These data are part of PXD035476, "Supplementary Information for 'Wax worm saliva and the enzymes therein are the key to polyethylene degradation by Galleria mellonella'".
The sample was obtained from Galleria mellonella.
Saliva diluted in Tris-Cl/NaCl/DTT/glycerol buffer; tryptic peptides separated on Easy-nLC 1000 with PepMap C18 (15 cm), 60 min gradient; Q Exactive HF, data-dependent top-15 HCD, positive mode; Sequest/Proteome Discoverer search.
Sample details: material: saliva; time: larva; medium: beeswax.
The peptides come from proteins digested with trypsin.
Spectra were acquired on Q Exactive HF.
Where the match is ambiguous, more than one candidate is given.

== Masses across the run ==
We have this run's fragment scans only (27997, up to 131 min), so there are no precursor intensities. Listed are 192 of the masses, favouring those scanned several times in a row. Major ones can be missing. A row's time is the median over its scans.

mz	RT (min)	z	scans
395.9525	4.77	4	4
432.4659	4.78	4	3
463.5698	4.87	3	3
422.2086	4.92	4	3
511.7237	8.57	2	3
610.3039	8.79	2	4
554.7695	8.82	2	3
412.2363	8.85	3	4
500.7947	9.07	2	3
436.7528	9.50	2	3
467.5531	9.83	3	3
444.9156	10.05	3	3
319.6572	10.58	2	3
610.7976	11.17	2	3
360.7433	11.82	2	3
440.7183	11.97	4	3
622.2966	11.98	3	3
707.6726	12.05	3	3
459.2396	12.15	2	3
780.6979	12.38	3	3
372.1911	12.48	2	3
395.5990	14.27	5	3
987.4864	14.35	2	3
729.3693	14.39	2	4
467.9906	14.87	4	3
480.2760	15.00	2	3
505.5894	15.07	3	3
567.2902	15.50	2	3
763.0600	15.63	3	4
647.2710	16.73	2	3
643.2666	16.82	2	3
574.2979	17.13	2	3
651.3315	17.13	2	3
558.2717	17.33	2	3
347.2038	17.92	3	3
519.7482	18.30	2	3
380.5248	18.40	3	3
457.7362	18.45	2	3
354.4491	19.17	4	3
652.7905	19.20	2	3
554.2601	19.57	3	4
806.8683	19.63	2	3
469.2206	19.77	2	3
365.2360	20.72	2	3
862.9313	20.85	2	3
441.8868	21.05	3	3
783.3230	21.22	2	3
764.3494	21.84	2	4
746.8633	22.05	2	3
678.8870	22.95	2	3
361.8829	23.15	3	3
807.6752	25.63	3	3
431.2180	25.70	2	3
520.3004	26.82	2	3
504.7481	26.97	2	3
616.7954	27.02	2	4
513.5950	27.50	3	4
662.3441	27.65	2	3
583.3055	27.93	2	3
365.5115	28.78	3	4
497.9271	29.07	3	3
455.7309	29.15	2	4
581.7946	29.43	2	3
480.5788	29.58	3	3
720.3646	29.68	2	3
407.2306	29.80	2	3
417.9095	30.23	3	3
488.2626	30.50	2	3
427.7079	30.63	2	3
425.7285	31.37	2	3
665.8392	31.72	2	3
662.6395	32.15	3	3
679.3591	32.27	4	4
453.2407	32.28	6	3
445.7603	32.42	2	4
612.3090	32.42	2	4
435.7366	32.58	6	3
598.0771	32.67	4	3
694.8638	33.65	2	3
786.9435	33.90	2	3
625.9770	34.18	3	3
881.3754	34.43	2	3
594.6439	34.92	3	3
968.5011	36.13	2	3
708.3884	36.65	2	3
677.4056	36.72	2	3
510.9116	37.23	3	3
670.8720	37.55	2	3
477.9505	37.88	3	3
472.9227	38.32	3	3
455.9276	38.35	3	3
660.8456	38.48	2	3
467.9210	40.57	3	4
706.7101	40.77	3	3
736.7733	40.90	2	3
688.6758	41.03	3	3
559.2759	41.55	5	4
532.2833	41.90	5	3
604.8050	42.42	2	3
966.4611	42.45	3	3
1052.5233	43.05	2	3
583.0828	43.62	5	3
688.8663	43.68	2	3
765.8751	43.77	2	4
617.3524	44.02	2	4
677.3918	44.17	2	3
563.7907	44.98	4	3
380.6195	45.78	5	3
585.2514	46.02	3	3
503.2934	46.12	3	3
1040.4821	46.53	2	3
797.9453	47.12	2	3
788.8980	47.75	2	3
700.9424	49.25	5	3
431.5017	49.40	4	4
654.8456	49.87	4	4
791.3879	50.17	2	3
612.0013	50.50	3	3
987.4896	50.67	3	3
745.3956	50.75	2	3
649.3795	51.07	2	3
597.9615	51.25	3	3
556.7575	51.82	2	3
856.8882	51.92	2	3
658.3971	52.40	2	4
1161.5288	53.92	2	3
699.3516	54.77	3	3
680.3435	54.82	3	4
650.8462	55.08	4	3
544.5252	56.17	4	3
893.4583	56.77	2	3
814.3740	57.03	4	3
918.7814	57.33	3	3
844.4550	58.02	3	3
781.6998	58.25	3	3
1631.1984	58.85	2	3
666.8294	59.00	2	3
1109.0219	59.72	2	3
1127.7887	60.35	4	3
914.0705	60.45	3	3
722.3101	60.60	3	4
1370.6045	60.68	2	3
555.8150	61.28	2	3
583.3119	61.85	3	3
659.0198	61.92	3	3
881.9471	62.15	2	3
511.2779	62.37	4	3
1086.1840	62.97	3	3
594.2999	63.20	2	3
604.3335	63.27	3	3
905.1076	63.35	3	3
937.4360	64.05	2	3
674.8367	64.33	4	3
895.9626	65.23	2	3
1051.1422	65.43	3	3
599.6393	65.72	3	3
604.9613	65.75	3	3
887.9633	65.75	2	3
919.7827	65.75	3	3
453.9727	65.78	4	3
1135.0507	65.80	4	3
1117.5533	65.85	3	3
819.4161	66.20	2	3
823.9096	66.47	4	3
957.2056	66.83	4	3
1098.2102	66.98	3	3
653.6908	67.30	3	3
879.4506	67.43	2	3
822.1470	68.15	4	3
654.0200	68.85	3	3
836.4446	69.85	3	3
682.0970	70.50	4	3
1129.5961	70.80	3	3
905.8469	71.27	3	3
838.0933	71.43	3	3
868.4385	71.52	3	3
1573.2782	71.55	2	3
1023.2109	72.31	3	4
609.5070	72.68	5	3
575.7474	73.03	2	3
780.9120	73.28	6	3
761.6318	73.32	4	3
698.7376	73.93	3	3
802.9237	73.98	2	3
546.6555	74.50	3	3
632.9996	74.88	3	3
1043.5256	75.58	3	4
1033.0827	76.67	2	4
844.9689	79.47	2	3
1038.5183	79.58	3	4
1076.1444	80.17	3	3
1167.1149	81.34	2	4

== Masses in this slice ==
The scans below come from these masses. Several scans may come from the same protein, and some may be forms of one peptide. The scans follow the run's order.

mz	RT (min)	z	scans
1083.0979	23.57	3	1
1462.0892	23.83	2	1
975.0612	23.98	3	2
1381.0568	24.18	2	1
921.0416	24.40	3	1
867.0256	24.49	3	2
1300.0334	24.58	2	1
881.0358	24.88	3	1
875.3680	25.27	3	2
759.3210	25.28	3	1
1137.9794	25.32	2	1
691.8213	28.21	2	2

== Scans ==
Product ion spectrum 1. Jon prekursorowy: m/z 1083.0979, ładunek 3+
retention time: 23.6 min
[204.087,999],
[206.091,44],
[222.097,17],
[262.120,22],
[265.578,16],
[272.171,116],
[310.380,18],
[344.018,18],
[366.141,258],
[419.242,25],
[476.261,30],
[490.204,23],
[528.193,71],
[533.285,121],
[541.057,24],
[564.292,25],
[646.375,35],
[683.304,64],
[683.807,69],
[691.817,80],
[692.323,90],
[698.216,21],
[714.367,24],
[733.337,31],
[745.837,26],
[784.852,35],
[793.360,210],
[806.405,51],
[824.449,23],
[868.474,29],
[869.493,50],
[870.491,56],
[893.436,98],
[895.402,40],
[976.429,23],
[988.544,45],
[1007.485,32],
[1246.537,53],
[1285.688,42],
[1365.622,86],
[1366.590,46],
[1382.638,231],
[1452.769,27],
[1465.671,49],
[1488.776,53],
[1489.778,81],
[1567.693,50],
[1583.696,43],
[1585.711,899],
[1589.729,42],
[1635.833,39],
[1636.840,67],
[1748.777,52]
Possible peptides:
#1 FNNNSC(cam)LGGFPR with an N-glycan of composition HexNAc2Hex9 (+1864.634 Da) (unlocalised), 0.90
Source protein: apyrase (Apl, A0A3G1T1Q5)
Ions assigned: 204.09 HexNAc oxonium | 262.12 b2 | 272.17 y2 | 366.14 HexHexNAc oxonium | 419.24 y3 | 476.26 y4 | 490.20 b4 | 528.19 Hex2HexNAc oxonium | 533.29 y5 | 646.38 y6 | 691.82 Y0^2 | 692.32 Y0^2+i | 793.36 Y1^2 | 806.41 y7 | 893.44 y8 | 1007.49 y9 | 1382.64 Y0 | 1585.71 Y1

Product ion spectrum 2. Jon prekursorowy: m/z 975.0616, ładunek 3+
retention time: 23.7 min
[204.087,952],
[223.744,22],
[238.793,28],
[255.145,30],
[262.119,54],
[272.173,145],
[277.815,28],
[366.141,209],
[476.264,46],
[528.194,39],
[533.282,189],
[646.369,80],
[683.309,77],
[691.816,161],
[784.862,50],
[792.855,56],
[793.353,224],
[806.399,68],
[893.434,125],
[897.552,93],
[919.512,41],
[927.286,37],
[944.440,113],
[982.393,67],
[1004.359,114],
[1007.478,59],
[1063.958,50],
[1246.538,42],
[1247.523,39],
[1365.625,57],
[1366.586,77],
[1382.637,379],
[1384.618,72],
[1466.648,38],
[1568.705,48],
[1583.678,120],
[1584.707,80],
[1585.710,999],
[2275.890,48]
Possible peptides:
#1 FNNNSC(cam)LGGFPR plus an N-glycan of composition HexNAc2Hex7 (+1540.529 Da), site not determined, 0.90
Source protein: apyrase (Apl, A0A3G1T1Q5)
Ions assigned: 204.09 HexNAc oxonium | 255.15 y2-NH3 | 262.12 b2 | 272.17 y2 | 366.14 HexHexNAc oxonium | 476.26 y4 | 528.19 Hex2HexNAc oxonium | 533.28 y5 | 646.37 y6 | 691.82 Y0^2 | 793.35 Y1^2 | 806.40 y7 | 893.43 y8 | 1007.48 y9 | 1382.64 Y0 | 1585.71 Y1

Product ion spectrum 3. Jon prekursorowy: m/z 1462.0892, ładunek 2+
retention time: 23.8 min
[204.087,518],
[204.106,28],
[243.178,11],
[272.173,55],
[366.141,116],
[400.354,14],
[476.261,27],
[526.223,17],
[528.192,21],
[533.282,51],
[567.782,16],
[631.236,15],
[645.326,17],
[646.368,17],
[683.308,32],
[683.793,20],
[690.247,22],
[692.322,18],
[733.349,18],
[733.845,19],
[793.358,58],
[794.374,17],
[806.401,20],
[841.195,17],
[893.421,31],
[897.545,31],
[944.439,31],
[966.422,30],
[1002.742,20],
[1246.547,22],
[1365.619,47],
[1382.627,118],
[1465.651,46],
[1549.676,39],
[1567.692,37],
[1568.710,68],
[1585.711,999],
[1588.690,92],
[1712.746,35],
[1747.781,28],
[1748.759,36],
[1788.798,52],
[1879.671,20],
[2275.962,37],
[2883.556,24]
Possible peptides:
#1 FNNNSC(cam)LGGFPR plus an N-glycan of composition HexNAc2Hex7 (+1540.529 Da), site not determined, 0.90
Source protein: apyrase (Apl, A0A3G1T1Q5)
Ions assigned: 204.09 HexNAc oxonium | 272.17 y2 | 366.14 HexHexNAc oxonium | 476.26 y4 | 528.19 Hex2HexNAc oxonium | 533.28 y5 | 646.37 y6 | 793.36 Y1^2 | 806.40 y7 | 893.42 y8 | 1382.63 Y0 | 1585.71 Y1 | 1788.80 Y2

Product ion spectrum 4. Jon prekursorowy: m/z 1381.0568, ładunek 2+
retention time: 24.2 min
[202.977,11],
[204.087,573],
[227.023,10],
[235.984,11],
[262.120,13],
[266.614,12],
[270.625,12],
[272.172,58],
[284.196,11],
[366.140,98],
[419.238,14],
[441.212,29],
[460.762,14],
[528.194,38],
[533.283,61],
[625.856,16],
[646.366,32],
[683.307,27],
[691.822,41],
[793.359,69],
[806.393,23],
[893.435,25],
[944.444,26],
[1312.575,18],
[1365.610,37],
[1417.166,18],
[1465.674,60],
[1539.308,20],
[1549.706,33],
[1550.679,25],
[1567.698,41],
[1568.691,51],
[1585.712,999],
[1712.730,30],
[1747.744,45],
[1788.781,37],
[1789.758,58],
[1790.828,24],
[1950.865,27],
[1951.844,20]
Possible peptides:
#1 FNNNSC(cam)LGGFPR with an N-glycan of composition HexNAc2Hex6 (+1378.476 Da); the site is not settled, 0.90
Source protein: apyrase (Apl, A0A3G1T1Q5)
Ions assigned: 204.09 HexNAc oxonium | 262.12 b2 | 272.17 y2 | 366.14 HexHexNAc oxonium | 419.24 y3 | 528.19 Hex2HexNAc oxonium | 533.28 y5 | 646.37 y6 | 691.82 Y0^2 | 793.36 Y1^2 | 806.39 y7 | 893.44 y8 | 1585.71 Y1 | 1788.78 Y2 | 1950.87 Y3

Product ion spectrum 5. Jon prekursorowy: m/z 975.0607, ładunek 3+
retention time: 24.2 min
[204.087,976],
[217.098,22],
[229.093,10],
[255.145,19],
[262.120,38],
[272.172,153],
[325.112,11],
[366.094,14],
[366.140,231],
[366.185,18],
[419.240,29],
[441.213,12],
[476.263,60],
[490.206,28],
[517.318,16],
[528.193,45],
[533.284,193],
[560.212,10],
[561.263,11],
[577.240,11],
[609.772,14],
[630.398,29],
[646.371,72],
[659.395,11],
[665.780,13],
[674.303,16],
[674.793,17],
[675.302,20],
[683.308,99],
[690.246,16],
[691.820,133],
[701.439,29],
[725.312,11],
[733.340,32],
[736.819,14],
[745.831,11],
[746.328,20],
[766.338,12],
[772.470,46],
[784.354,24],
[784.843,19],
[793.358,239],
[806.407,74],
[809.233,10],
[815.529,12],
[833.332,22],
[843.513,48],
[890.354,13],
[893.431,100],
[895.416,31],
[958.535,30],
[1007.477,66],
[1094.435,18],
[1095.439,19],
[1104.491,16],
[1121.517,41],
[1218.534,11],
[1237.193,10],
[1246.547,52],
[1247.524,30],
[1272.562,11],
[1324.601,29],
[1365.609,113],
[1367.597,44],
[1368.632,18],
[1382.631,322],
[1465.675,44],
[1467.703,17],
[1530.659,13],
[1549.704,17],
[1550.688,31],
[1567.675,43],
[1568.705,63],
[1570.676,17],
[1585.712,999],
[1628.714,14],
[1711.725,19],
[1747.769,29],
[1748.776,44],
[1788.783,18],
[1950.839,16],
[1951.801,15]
Possible peptides:
#1 FNNNSC(cam)LGGFPR + an N-glycan of composition HexNAc2Hex7 (+1540.529 Da) (site open), 0.90
Source protein: apyrase (Apl, A0A3G1T1Q5)
Ions assigned: 204.09 HexNAc oxonium | 229.09 internal NN | 255.15 y2-NH3 | 262.12 b2 | 272.17 y2 | 366.14 HexHexNAc oxonium | 419.24 y3 | 476.26 y4 | 490.21 b4 | 528.19 Hex2HexNAc oxonium | 533.28 y5 | 560.21 b5-NH3 | 561.26 y10^2 | 577.24 b5 | 609.77 y11-NH3^2 | 646.37 y6 | 691.82 Y0^2 | 793.36 Y1^2 | 806.41 y7 | 833.33 b7-NH3 | 890.35 b8-NH3 | 893.43 y8 | 1007.48 y9 | 1094.44 b10-NH3 | 1095.44 b10-NH3+i | 1104.49 y10-NH3 | 1121.52 y10 | 1218.53 y11-NH3 | 1382.63 Y0 | 1585.71 Y1 | 1788.78 Y2 | 1950.84 Y3

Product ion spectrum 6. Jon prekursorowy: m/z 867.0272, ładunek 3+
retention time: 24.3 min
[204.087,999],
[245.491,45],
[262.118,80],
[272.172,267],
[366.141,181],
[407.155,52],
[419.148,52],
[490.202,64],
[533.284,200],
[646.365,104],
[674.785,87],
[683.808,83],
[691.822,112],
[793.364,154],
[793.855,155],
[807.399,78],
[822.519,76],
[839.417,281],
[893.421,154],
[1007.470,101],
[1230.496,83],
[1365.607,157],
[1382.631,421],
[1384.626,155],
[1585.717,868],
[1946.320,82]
Possible peptides:
#1 FNNNSC(cam)LGGFPR with an N-glycan of composition HexNAc2Hex5 (+1216.423 Da); the site is not settled, 0.90
Source protein: apyrase (Apl, A0A3G1T1Q5)
Ions assigned: 204.09 HexNAc oxonium | 262.12 b2 | 272.17 y2 | 366.14 HexHexNAc oxonium | 490.20 b4 | 533.28 y5 | 646.37 y6 | 691.82 Y0^2 | 893.42 y8 | 1007.47 y9 | 1382.63 Y0 | 1585.72 Y1

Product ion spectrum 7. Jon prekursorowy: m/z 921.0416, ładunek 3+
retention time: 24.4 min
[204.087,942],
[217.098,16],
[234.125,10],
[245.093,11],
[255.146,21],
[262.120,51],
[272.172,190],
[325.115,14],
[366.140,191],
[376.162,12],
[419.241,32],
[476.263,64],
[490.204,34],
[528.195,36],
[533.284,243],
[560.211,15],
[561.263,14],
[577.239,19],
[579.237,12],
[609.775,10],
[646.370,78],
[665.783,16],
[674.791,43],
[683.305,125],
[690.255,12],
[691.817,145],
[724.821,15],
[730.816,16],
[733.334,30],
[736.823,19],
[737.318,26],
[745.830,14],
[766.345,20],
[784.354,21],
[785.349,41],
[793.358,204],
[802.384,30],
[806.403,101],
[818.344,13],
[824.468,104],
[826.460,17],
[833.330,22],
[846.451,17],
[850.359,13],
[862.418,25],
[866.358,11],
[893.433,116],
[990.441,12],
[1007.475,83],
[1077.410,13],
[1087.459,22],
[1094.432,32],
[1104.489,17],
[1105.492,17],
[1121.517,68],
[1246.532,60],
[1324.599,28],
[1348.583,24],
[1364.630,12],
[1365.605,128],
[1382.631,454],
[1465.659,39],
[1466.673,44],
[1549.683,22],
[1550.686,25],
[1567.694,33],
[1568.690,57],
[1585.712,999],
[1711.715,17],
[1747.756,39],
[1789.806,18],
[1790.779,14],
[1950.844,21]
Possible peptides:
#1 FNNNSC(cam)LGGFPR plus an N-glycan of composition HexNAc2Hex6 (+1378.476 Da), site not determined, 0.90
Source protein: apyrase (Apl, A0A3G1T1Q5)
Ions assigned: 204.09 HexNAc oxonium | 234.13 a2 | 245.09 b2-NH3 | 255.15 y2-NH3 | 262.12 b2 | 272.17 y2 | 366.14 HexHexNAc oxonium | 376.16 b3 | 419.24 y3 | 476.26 y4 | 490.20 b4 | 528.20 Hex2HexNAc oxonium | 533.28 y5 | 560.21 b5-NH3 | 561.26 y10^2 | 577.24 b5 | 609.78 y11-NH3^2 | 646.37 y6 | 691.82 Y0^2 | 793.36 Y1^2 | 806.40 y7 | 833.33 b7-NH3 | 850.36 b7 | 893.43 y8 | 990.44 y9-NH3 | 1007.48 y9 | 1094.43 b10-NH3 | 1104.49 y10-NH3 | 1105.49 y10-NH3+i | 1121.52 y10 | 1382.63 Y0 | 1585.71 Y1 | 1950.84 Y3

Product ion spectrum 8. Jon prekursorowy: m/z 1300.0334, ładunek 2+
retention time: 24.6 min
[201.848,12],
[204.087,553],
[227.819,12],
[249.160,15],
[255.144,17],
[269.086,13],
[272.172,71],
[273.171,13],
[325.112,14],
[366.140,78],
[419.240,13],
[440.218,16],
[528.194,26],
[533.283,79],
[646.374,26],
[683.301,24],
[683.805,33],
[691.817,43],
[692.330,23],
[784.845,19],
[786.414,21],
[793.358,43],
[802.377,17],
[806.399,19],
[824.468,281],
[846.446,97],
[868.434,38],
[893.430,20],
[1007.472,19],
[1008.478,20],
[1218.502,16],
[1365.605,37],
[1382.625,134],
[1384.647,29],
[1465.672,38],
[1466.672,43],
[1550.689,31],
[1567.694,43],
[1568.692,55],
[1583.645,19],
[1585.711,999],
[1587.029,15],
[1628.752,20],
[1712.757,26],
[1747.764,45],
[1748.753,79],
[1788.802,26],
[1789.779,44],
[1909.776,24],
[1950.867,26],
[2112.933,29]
Possible peptides:
#1 FNNNSC(cam)LGGFPR with an N-glycan of composition HexNAc2Hex5 (+1216.423 Da) (unlocalised), 0.90
Source protein: apyrase (Apl, A0A3G1T1Q5)
Ions assigned: 204.09 HexNAc oxonium | 255.14 y2-NH3 | 272.17 y2 | 366.14 HexHexNAc oxonium | 419.24 y3 | 528.19 Hex2HexNAc oxonium | 533.28 y5 | 646.37 y6 | 691.82 Y0^2 | 793.36 Y1^2 | 806.40 y7 | 893.43 y8 | 1007.47 y9 | 1008.48 y9+i | 1382.63 Y0 | 1585.71 Y1 | 1788.80 Y2

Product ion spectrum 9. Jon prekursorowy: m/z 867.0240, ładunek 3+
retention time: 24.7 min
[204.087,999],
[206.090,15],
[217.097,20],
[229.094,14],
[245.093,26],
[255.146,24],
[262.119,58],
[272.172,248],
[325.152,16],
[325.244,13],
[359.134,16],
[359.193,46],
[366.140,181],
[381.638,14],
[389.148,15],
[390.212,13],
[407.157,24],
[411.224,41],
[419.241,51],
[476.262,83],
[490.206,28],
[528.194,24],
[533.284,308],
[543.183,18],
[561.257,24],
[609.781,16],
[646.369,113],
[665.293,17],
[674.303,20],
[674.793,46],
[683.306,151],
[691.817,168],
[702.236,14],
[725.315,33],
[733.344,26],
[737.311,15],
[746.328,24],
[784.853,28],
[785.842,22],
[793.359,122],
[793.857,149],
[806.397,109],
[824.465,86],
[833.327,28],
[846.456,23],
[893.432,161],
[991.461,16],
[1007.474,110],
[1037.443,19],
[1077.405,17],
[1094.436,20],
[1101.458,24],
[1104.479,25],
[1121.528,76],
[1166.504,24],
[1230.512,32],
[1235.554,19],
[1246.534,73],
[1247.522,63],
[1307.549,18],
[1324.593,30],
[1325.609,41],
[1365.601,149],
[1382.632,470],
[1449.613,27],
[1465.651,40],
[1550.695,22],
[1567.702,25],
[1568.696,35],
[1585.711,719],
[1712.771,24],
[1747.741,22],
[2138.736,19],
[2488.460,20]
Possible peptides:
#1 FNNNSC(cam)LGGFPR, carrying an N-glycan of composition HexNAc2Hex5 (+1216.423 Da) at an undetermined site, 0.90
Source protein: apyrase (Apl, A0A3G1T1Q5)
Ions assigned: 204.09 HexNAc oxonium | 229.09 internal NN | 245.09 b2-NH3 | 255.15 y2-NH3 | 262.12 b2 | 272.17 y2 | 359.13 b3-NH3 | 366.14 HexHexNAc oxonium | 419.24 y3 | 476.26 y4 | 490.21 b4 | 528.19 Hex2HexNAc oxonium | 533.28 y5 | 561.26 y10^2 | 646.37 y6 | 691.82 Y0^2 | 793.36 Y1^2 | 793.86 Y1^2+i | 806.40 y7 | 833.33 b7-NH3 | 893.43 y8 | 1007.47 y9 | 1094.44 b10-NH3 | 1121.53 y10 | 1235.55 y11 | 1382.63 Y0 | 1585.71 Y1

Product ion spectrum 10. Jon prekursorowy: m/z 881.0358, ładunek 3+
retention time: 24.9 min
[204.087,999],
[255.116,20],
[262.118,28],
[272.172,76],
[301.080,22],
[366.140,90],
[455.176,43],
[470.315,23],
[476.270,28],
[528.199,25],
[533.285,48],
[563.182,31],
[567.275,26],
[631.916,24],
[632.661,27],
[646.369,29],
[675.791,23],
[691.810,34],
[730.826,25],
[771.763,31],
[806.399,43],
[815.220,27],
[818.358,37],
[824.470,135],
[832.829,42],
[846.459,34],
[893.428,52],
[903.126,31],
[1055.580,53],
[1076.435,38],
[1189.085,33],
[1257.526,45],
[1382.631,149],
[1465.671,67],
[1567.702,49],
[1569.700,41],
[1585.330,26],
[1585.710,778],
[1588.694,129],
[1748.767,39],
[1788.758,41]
Possible peptides: not identified

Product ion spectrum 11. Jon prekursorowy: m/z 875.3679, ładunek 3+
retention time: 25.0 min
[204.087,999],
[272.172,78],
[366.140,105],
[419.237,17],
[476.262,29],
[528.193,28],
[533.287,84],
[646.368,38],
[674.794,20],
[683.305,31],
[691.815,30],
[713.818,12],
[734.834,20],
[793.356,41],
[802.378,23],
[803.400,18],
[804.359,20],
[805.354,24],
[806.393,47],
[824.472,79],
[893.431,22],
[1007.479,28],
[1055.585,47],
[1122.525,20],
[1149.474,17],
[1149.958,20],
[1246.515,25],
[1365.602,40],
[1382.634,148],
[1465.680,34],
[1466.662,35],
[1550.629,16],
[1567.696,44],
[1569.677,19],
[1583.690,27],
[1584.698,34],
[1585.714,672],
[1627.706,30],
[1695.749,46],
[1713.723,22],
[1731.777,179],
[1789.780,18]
Possible peptides:
#1 FNNNSC(cam)LGGFPR with an N-glycan of composition HexNAc3Hex3Fuc1 (+1241.454 Da); the site is not settled, 0.90
Source protein: apyrase (Apl, A0A3G1T1Q5)
Ions assigned: 204.09 HexNAc oxonium | 272.17 y2 | 366.14 HexHexNAc oxonium | 419.24 y3 | 476.26 y4 | 528.19 Hex2HexNAc oxonium | 533.29 y5 | 646.37 y6 | 691.82 Y0^2 | 793.36 Y1^2 | 806.39 y7 | 893.43 y8 | 1007.48 y9 | 1382.63 Y0 | 1585.71 Y1 | 1731.78 Y1+Fuc

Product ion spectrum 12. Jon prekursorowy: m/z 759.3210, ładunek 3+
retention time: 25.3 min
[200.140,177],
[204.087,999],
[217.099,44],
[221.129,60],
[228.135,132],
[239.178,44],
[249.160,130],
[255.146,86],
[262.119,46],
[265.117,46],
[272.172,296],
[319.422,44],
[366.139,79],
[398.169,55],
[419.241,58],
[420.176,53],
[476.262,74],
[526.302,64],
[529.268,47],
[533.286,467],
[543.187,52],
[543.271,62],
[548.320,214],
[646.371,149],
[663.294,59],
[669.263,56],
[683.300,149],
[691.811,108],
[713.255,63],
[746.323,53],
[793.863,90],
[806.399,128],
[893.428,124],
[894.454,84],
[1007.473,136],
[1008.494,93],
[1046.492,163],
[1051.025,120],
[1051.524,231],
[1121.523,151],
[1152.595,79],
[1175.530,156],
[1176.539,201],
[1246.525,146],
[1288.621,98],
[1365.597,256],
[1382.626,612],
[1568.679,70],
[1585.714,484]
Possible peptides: not identified

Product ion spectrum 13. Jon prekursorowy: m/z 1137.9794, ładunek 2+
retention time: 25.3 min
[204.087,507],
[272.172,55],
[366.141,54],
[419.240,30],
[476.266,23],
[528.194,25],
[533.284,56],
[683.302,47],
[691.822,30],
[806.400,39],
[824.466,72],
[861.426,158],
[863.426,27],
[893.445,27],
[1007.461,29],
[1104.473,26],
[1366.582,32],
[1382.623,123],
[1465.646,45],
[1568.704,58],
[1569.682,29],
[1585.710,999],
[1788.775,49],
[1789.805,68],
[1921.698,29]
Possible peptides:
#1 FNNNSC(cam)LGGFPR + an N-glycan of composition HexNAc2Hex3 (+892.317 Da) (site open), 0.90
Source protein: apyrase (Apl, A0A3G1T1Q5)
Ions assigned: 204.09 HexNAc oxonium | 272.17 y2 | 366.14 HexHexNAc oxonium | 419.24 y3 | 476.27 y4 | 528.19 Hex2HexNAc oxonium | 533.28 y5 | 691.82 Y0^2 | 806.40 y7 | 893.45 y8 | 1007.46 y9 | 1104.47 y10-NH3 | 1382.62 Y0 | 1585.71 Y1 | 1788.78 Y2

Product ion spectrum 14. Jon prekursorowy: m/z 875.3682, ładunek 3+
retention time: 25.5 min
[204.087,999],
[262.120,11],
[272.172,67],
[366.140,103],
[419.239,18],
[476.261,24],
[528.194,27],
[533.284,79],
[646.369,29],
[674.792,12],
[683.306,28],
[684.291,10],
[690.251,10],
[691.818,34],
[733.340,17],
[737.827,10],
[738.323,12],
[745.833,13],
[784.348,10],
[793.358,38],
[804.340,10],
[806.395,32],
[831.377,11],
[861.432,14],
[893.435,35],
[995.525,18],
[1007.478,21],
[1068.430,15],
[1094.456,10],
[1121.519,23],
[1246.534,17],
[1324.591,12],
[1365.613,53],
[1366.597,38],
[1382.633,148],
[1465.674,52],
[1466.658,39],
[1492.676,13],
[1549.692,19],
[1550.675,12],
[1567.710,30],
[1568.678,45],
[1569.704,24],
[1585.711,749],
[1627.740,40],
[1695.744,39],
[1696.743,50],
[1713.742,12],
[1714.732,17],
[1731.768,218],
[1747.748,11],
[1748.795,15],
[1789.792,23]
Possible peptides:
#1 FNNNSC(cam)LGGFPR + an N-glycan of composition HexNAc3Hex3Fuc1 (+1241.454 Da) (site open), 0.90
Source protein: apyrase (Apl, A0A3G1T1Q5)
Ions assigned: 204.09 HexNAc oxonium | 262.12 b2 | 272.17 y2 | 366.14 HexHexNAc oxonium | 419.24 y3 | 476.26 y4 | 528.19 Hex2HexNAc oxonium | 533.28 y5 | 646.37 y6 | 691.82 Y0^2 | 793.36 Y1^2 | 806.40 y7 | 893.44 y8 | 1007.48 y9 | 1094.46 b10-NH3 | 1121.52 y10 | 1382.63 Y0 | 1585.71 Y1 | 1731.77 Y1+Fuc

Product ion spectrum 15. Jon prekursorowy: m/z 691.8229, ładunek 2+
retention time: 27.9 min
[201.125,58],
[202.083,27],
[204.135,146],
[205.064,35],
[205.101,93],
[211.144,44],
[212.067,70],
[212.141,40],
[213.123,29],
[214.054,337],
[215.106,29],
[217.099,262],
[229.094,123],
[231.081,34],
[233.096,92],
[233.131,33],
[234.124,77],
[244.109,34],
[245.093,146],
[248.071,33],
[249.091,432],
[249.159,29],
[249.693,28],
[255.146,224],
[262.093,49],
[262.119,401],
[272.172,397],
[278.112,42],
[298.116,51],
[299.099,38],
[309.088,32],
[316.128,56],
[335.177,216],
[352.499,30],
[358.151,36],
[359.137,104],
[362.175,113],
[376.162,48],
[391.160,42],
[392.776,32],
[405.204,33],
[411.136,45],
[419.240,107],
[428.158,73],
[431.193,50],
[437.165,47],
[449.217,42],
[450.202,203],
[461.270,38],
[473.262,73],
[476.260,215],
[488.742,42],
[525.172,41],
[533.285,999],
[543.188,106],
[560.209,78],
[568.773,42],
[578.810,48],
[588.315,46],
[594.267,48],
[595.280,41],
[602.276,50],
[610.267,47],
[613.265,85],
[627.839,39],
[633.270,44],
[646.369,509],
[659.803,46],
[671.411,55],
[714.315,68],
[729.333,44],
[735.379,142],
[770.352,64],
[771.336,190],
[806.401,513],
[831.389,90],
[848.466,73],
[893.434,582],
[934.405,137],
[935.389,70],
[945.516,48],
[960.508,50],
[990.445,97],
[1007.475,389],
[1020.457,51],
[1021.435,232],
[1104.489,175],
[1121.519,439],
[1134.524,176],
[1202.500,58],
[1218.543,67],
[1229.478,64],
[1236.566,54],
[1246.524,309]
Possible peptides:
#1 FNNNSC(cam)LGGFPR, 0.99
Source protein: apyrase (Apl, A0A3G1T1Q5)
Ions assigned: 202.08 internal NS | 229.09 internal NN | 234.12 a2 | 244.11 b2-H2O | 245.09 b2-NH3 | 248.07 internal SC(cam) | 255.15 y2-NH3 | 262.12 b2 | 272.17 y2 | 298.12 internal NNS-H2O | 316.13 internal NNS | 358.15 b3-H2O | 359.14 b3-NH3 | 376.16 b3 | 419.24 y3 | 476.26 y4 | 533.29 y5 | 560.21 b5-NH3 | 646.37 y6 | 806.40 y7 | 893.43 y8 | 990.45 y9-NH3 | 1007.48 y9 | 1104.49 y10-NH3 | 1121.52 y10 | 1218.54 y11-NH3

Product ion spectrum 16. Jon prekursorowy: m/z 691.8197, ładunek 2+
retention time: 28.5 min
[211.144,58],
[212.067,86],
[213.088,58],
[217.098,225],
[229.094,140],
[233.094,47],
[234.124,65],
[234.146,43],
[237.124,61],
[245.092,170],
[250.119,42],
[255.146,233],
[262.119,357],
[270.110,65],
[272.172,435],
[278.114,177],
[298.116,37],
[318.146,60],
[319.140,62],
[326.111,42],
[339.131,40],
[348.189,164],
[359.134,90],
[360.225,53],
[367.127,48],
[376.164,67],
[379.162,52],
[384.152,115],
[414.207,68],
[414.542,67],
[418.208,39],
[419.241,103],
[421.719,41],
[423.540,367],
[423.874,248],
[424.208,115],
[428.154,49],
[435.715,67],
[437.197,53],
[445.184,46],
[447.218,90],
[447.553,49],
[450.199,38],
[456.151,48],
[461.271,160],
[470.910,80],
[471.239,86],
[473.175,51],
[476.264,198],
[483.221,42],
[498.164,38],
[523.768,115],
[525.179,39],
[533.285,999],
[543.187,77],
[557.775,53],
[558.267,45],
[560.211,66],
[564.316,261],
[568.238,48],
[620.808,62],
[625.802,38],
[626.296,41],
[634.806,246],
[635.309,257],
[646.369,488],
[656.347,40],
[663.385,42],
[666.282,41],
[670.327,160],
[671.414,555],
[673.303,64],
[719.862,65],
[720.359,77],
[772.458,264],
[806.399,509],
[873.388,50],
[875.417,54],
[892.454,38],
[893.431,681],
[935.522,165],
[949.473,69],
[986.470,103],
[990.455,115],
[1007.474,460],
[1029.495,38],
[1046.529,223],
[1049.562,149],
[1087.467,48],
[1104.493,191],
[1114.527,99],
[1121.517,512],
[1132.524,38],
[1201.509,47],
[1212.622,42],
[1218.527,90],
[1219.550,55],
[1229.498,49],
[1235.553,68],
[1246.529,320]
The same precursor as scan 15. Recurring here: scan 15's y3, y4, y5, y6, y7, y8, y9 and y10.
Possible peptides:
#1 FNNNSC(cam)LGGFPR, 0.99
Source protein: apyrase (Apl, A0A3G1T1Q5)
Ions assigned: 229.09 internal NN | 234.12 a2 | 245.09 b2-NH3 | 255.15 y2-NH3 | 262.12 b2 | 272.17 y2 | 359.13 b3-NH3 | 376.16 b3 | 419.24 y3 | 447.22 y8^2 | 473.18 b4-NH3 | 476.26 y4 | 533.29 y5 | 560.21 b5-NH3 | 646.37 y6 | 806.40 y7 | 875.42 y8-H2O | 893.43 y8 | 990.46 y9-NH3 | 1007.47 y9 | 1104.49 y10-NH3 | 1121.52 y10 | 1218.53 y11-NH3 | 1235.55 y11

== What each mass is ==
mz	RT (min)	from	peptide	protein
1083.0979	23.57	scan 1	FNNNSC(cam)LGGFPR and an N-glycan of composition HexNAc2Hex9 (+1864.634 Da), position not fixed by the fragments	Apl
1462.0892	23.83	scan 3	FNNNSC(cam)LGGFPR with an N-glycan of composition HexNAc2Hex7 (+1540.529 Da) (unlocalised)	Apl
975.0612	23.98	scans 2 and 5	FNNNSC(cam)LGGFPR with an N-glycan of composition HexNAc2Hex7 (+1540.529 Da); the site is not settled	Apl
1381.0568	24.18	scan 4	FNNNSC(cam)LGGFPR with an N-glycan of composition HexNAc2Hex6 (+1378.476 Da); the site is not settled	Apl
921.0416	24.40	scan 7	FNNNSC(cam)LGGFPR with an N-glycan of composition HexNAc2Hex6 (+1378.476 Da); the site is not settled	Apl
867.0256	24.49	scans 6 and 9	FNNNSC(cam)LGGFPR with an N-glycan of composition HexNAc2Hex5 (+1216.423 Da); the site is not settled	Apl
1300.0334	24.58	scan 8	FNNNSC(cam)LGGFPR, carrying an N-glycan of composition HexNAc2Hex5 (+1216.423 Da) at an undetermined site	Apl
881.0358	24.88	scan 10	unlabelled	-
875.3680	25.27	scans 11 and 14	FNNNSC(cam)LGGFPR, carrying an N-glycan of composition HexNAc3Hex3Fuc1 (+1241.454 Da) at an undetermined site	Apl
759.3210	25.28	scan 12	unlabelled	-
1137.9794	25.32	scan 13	FNNNSC(cam)LGGFPR + an N-glycan of composition HexNAc2Hex3 (+892.317 Da) (site open)	Apl
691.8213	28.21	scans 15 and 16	FNNNSC(cam)LGGFPR	Apl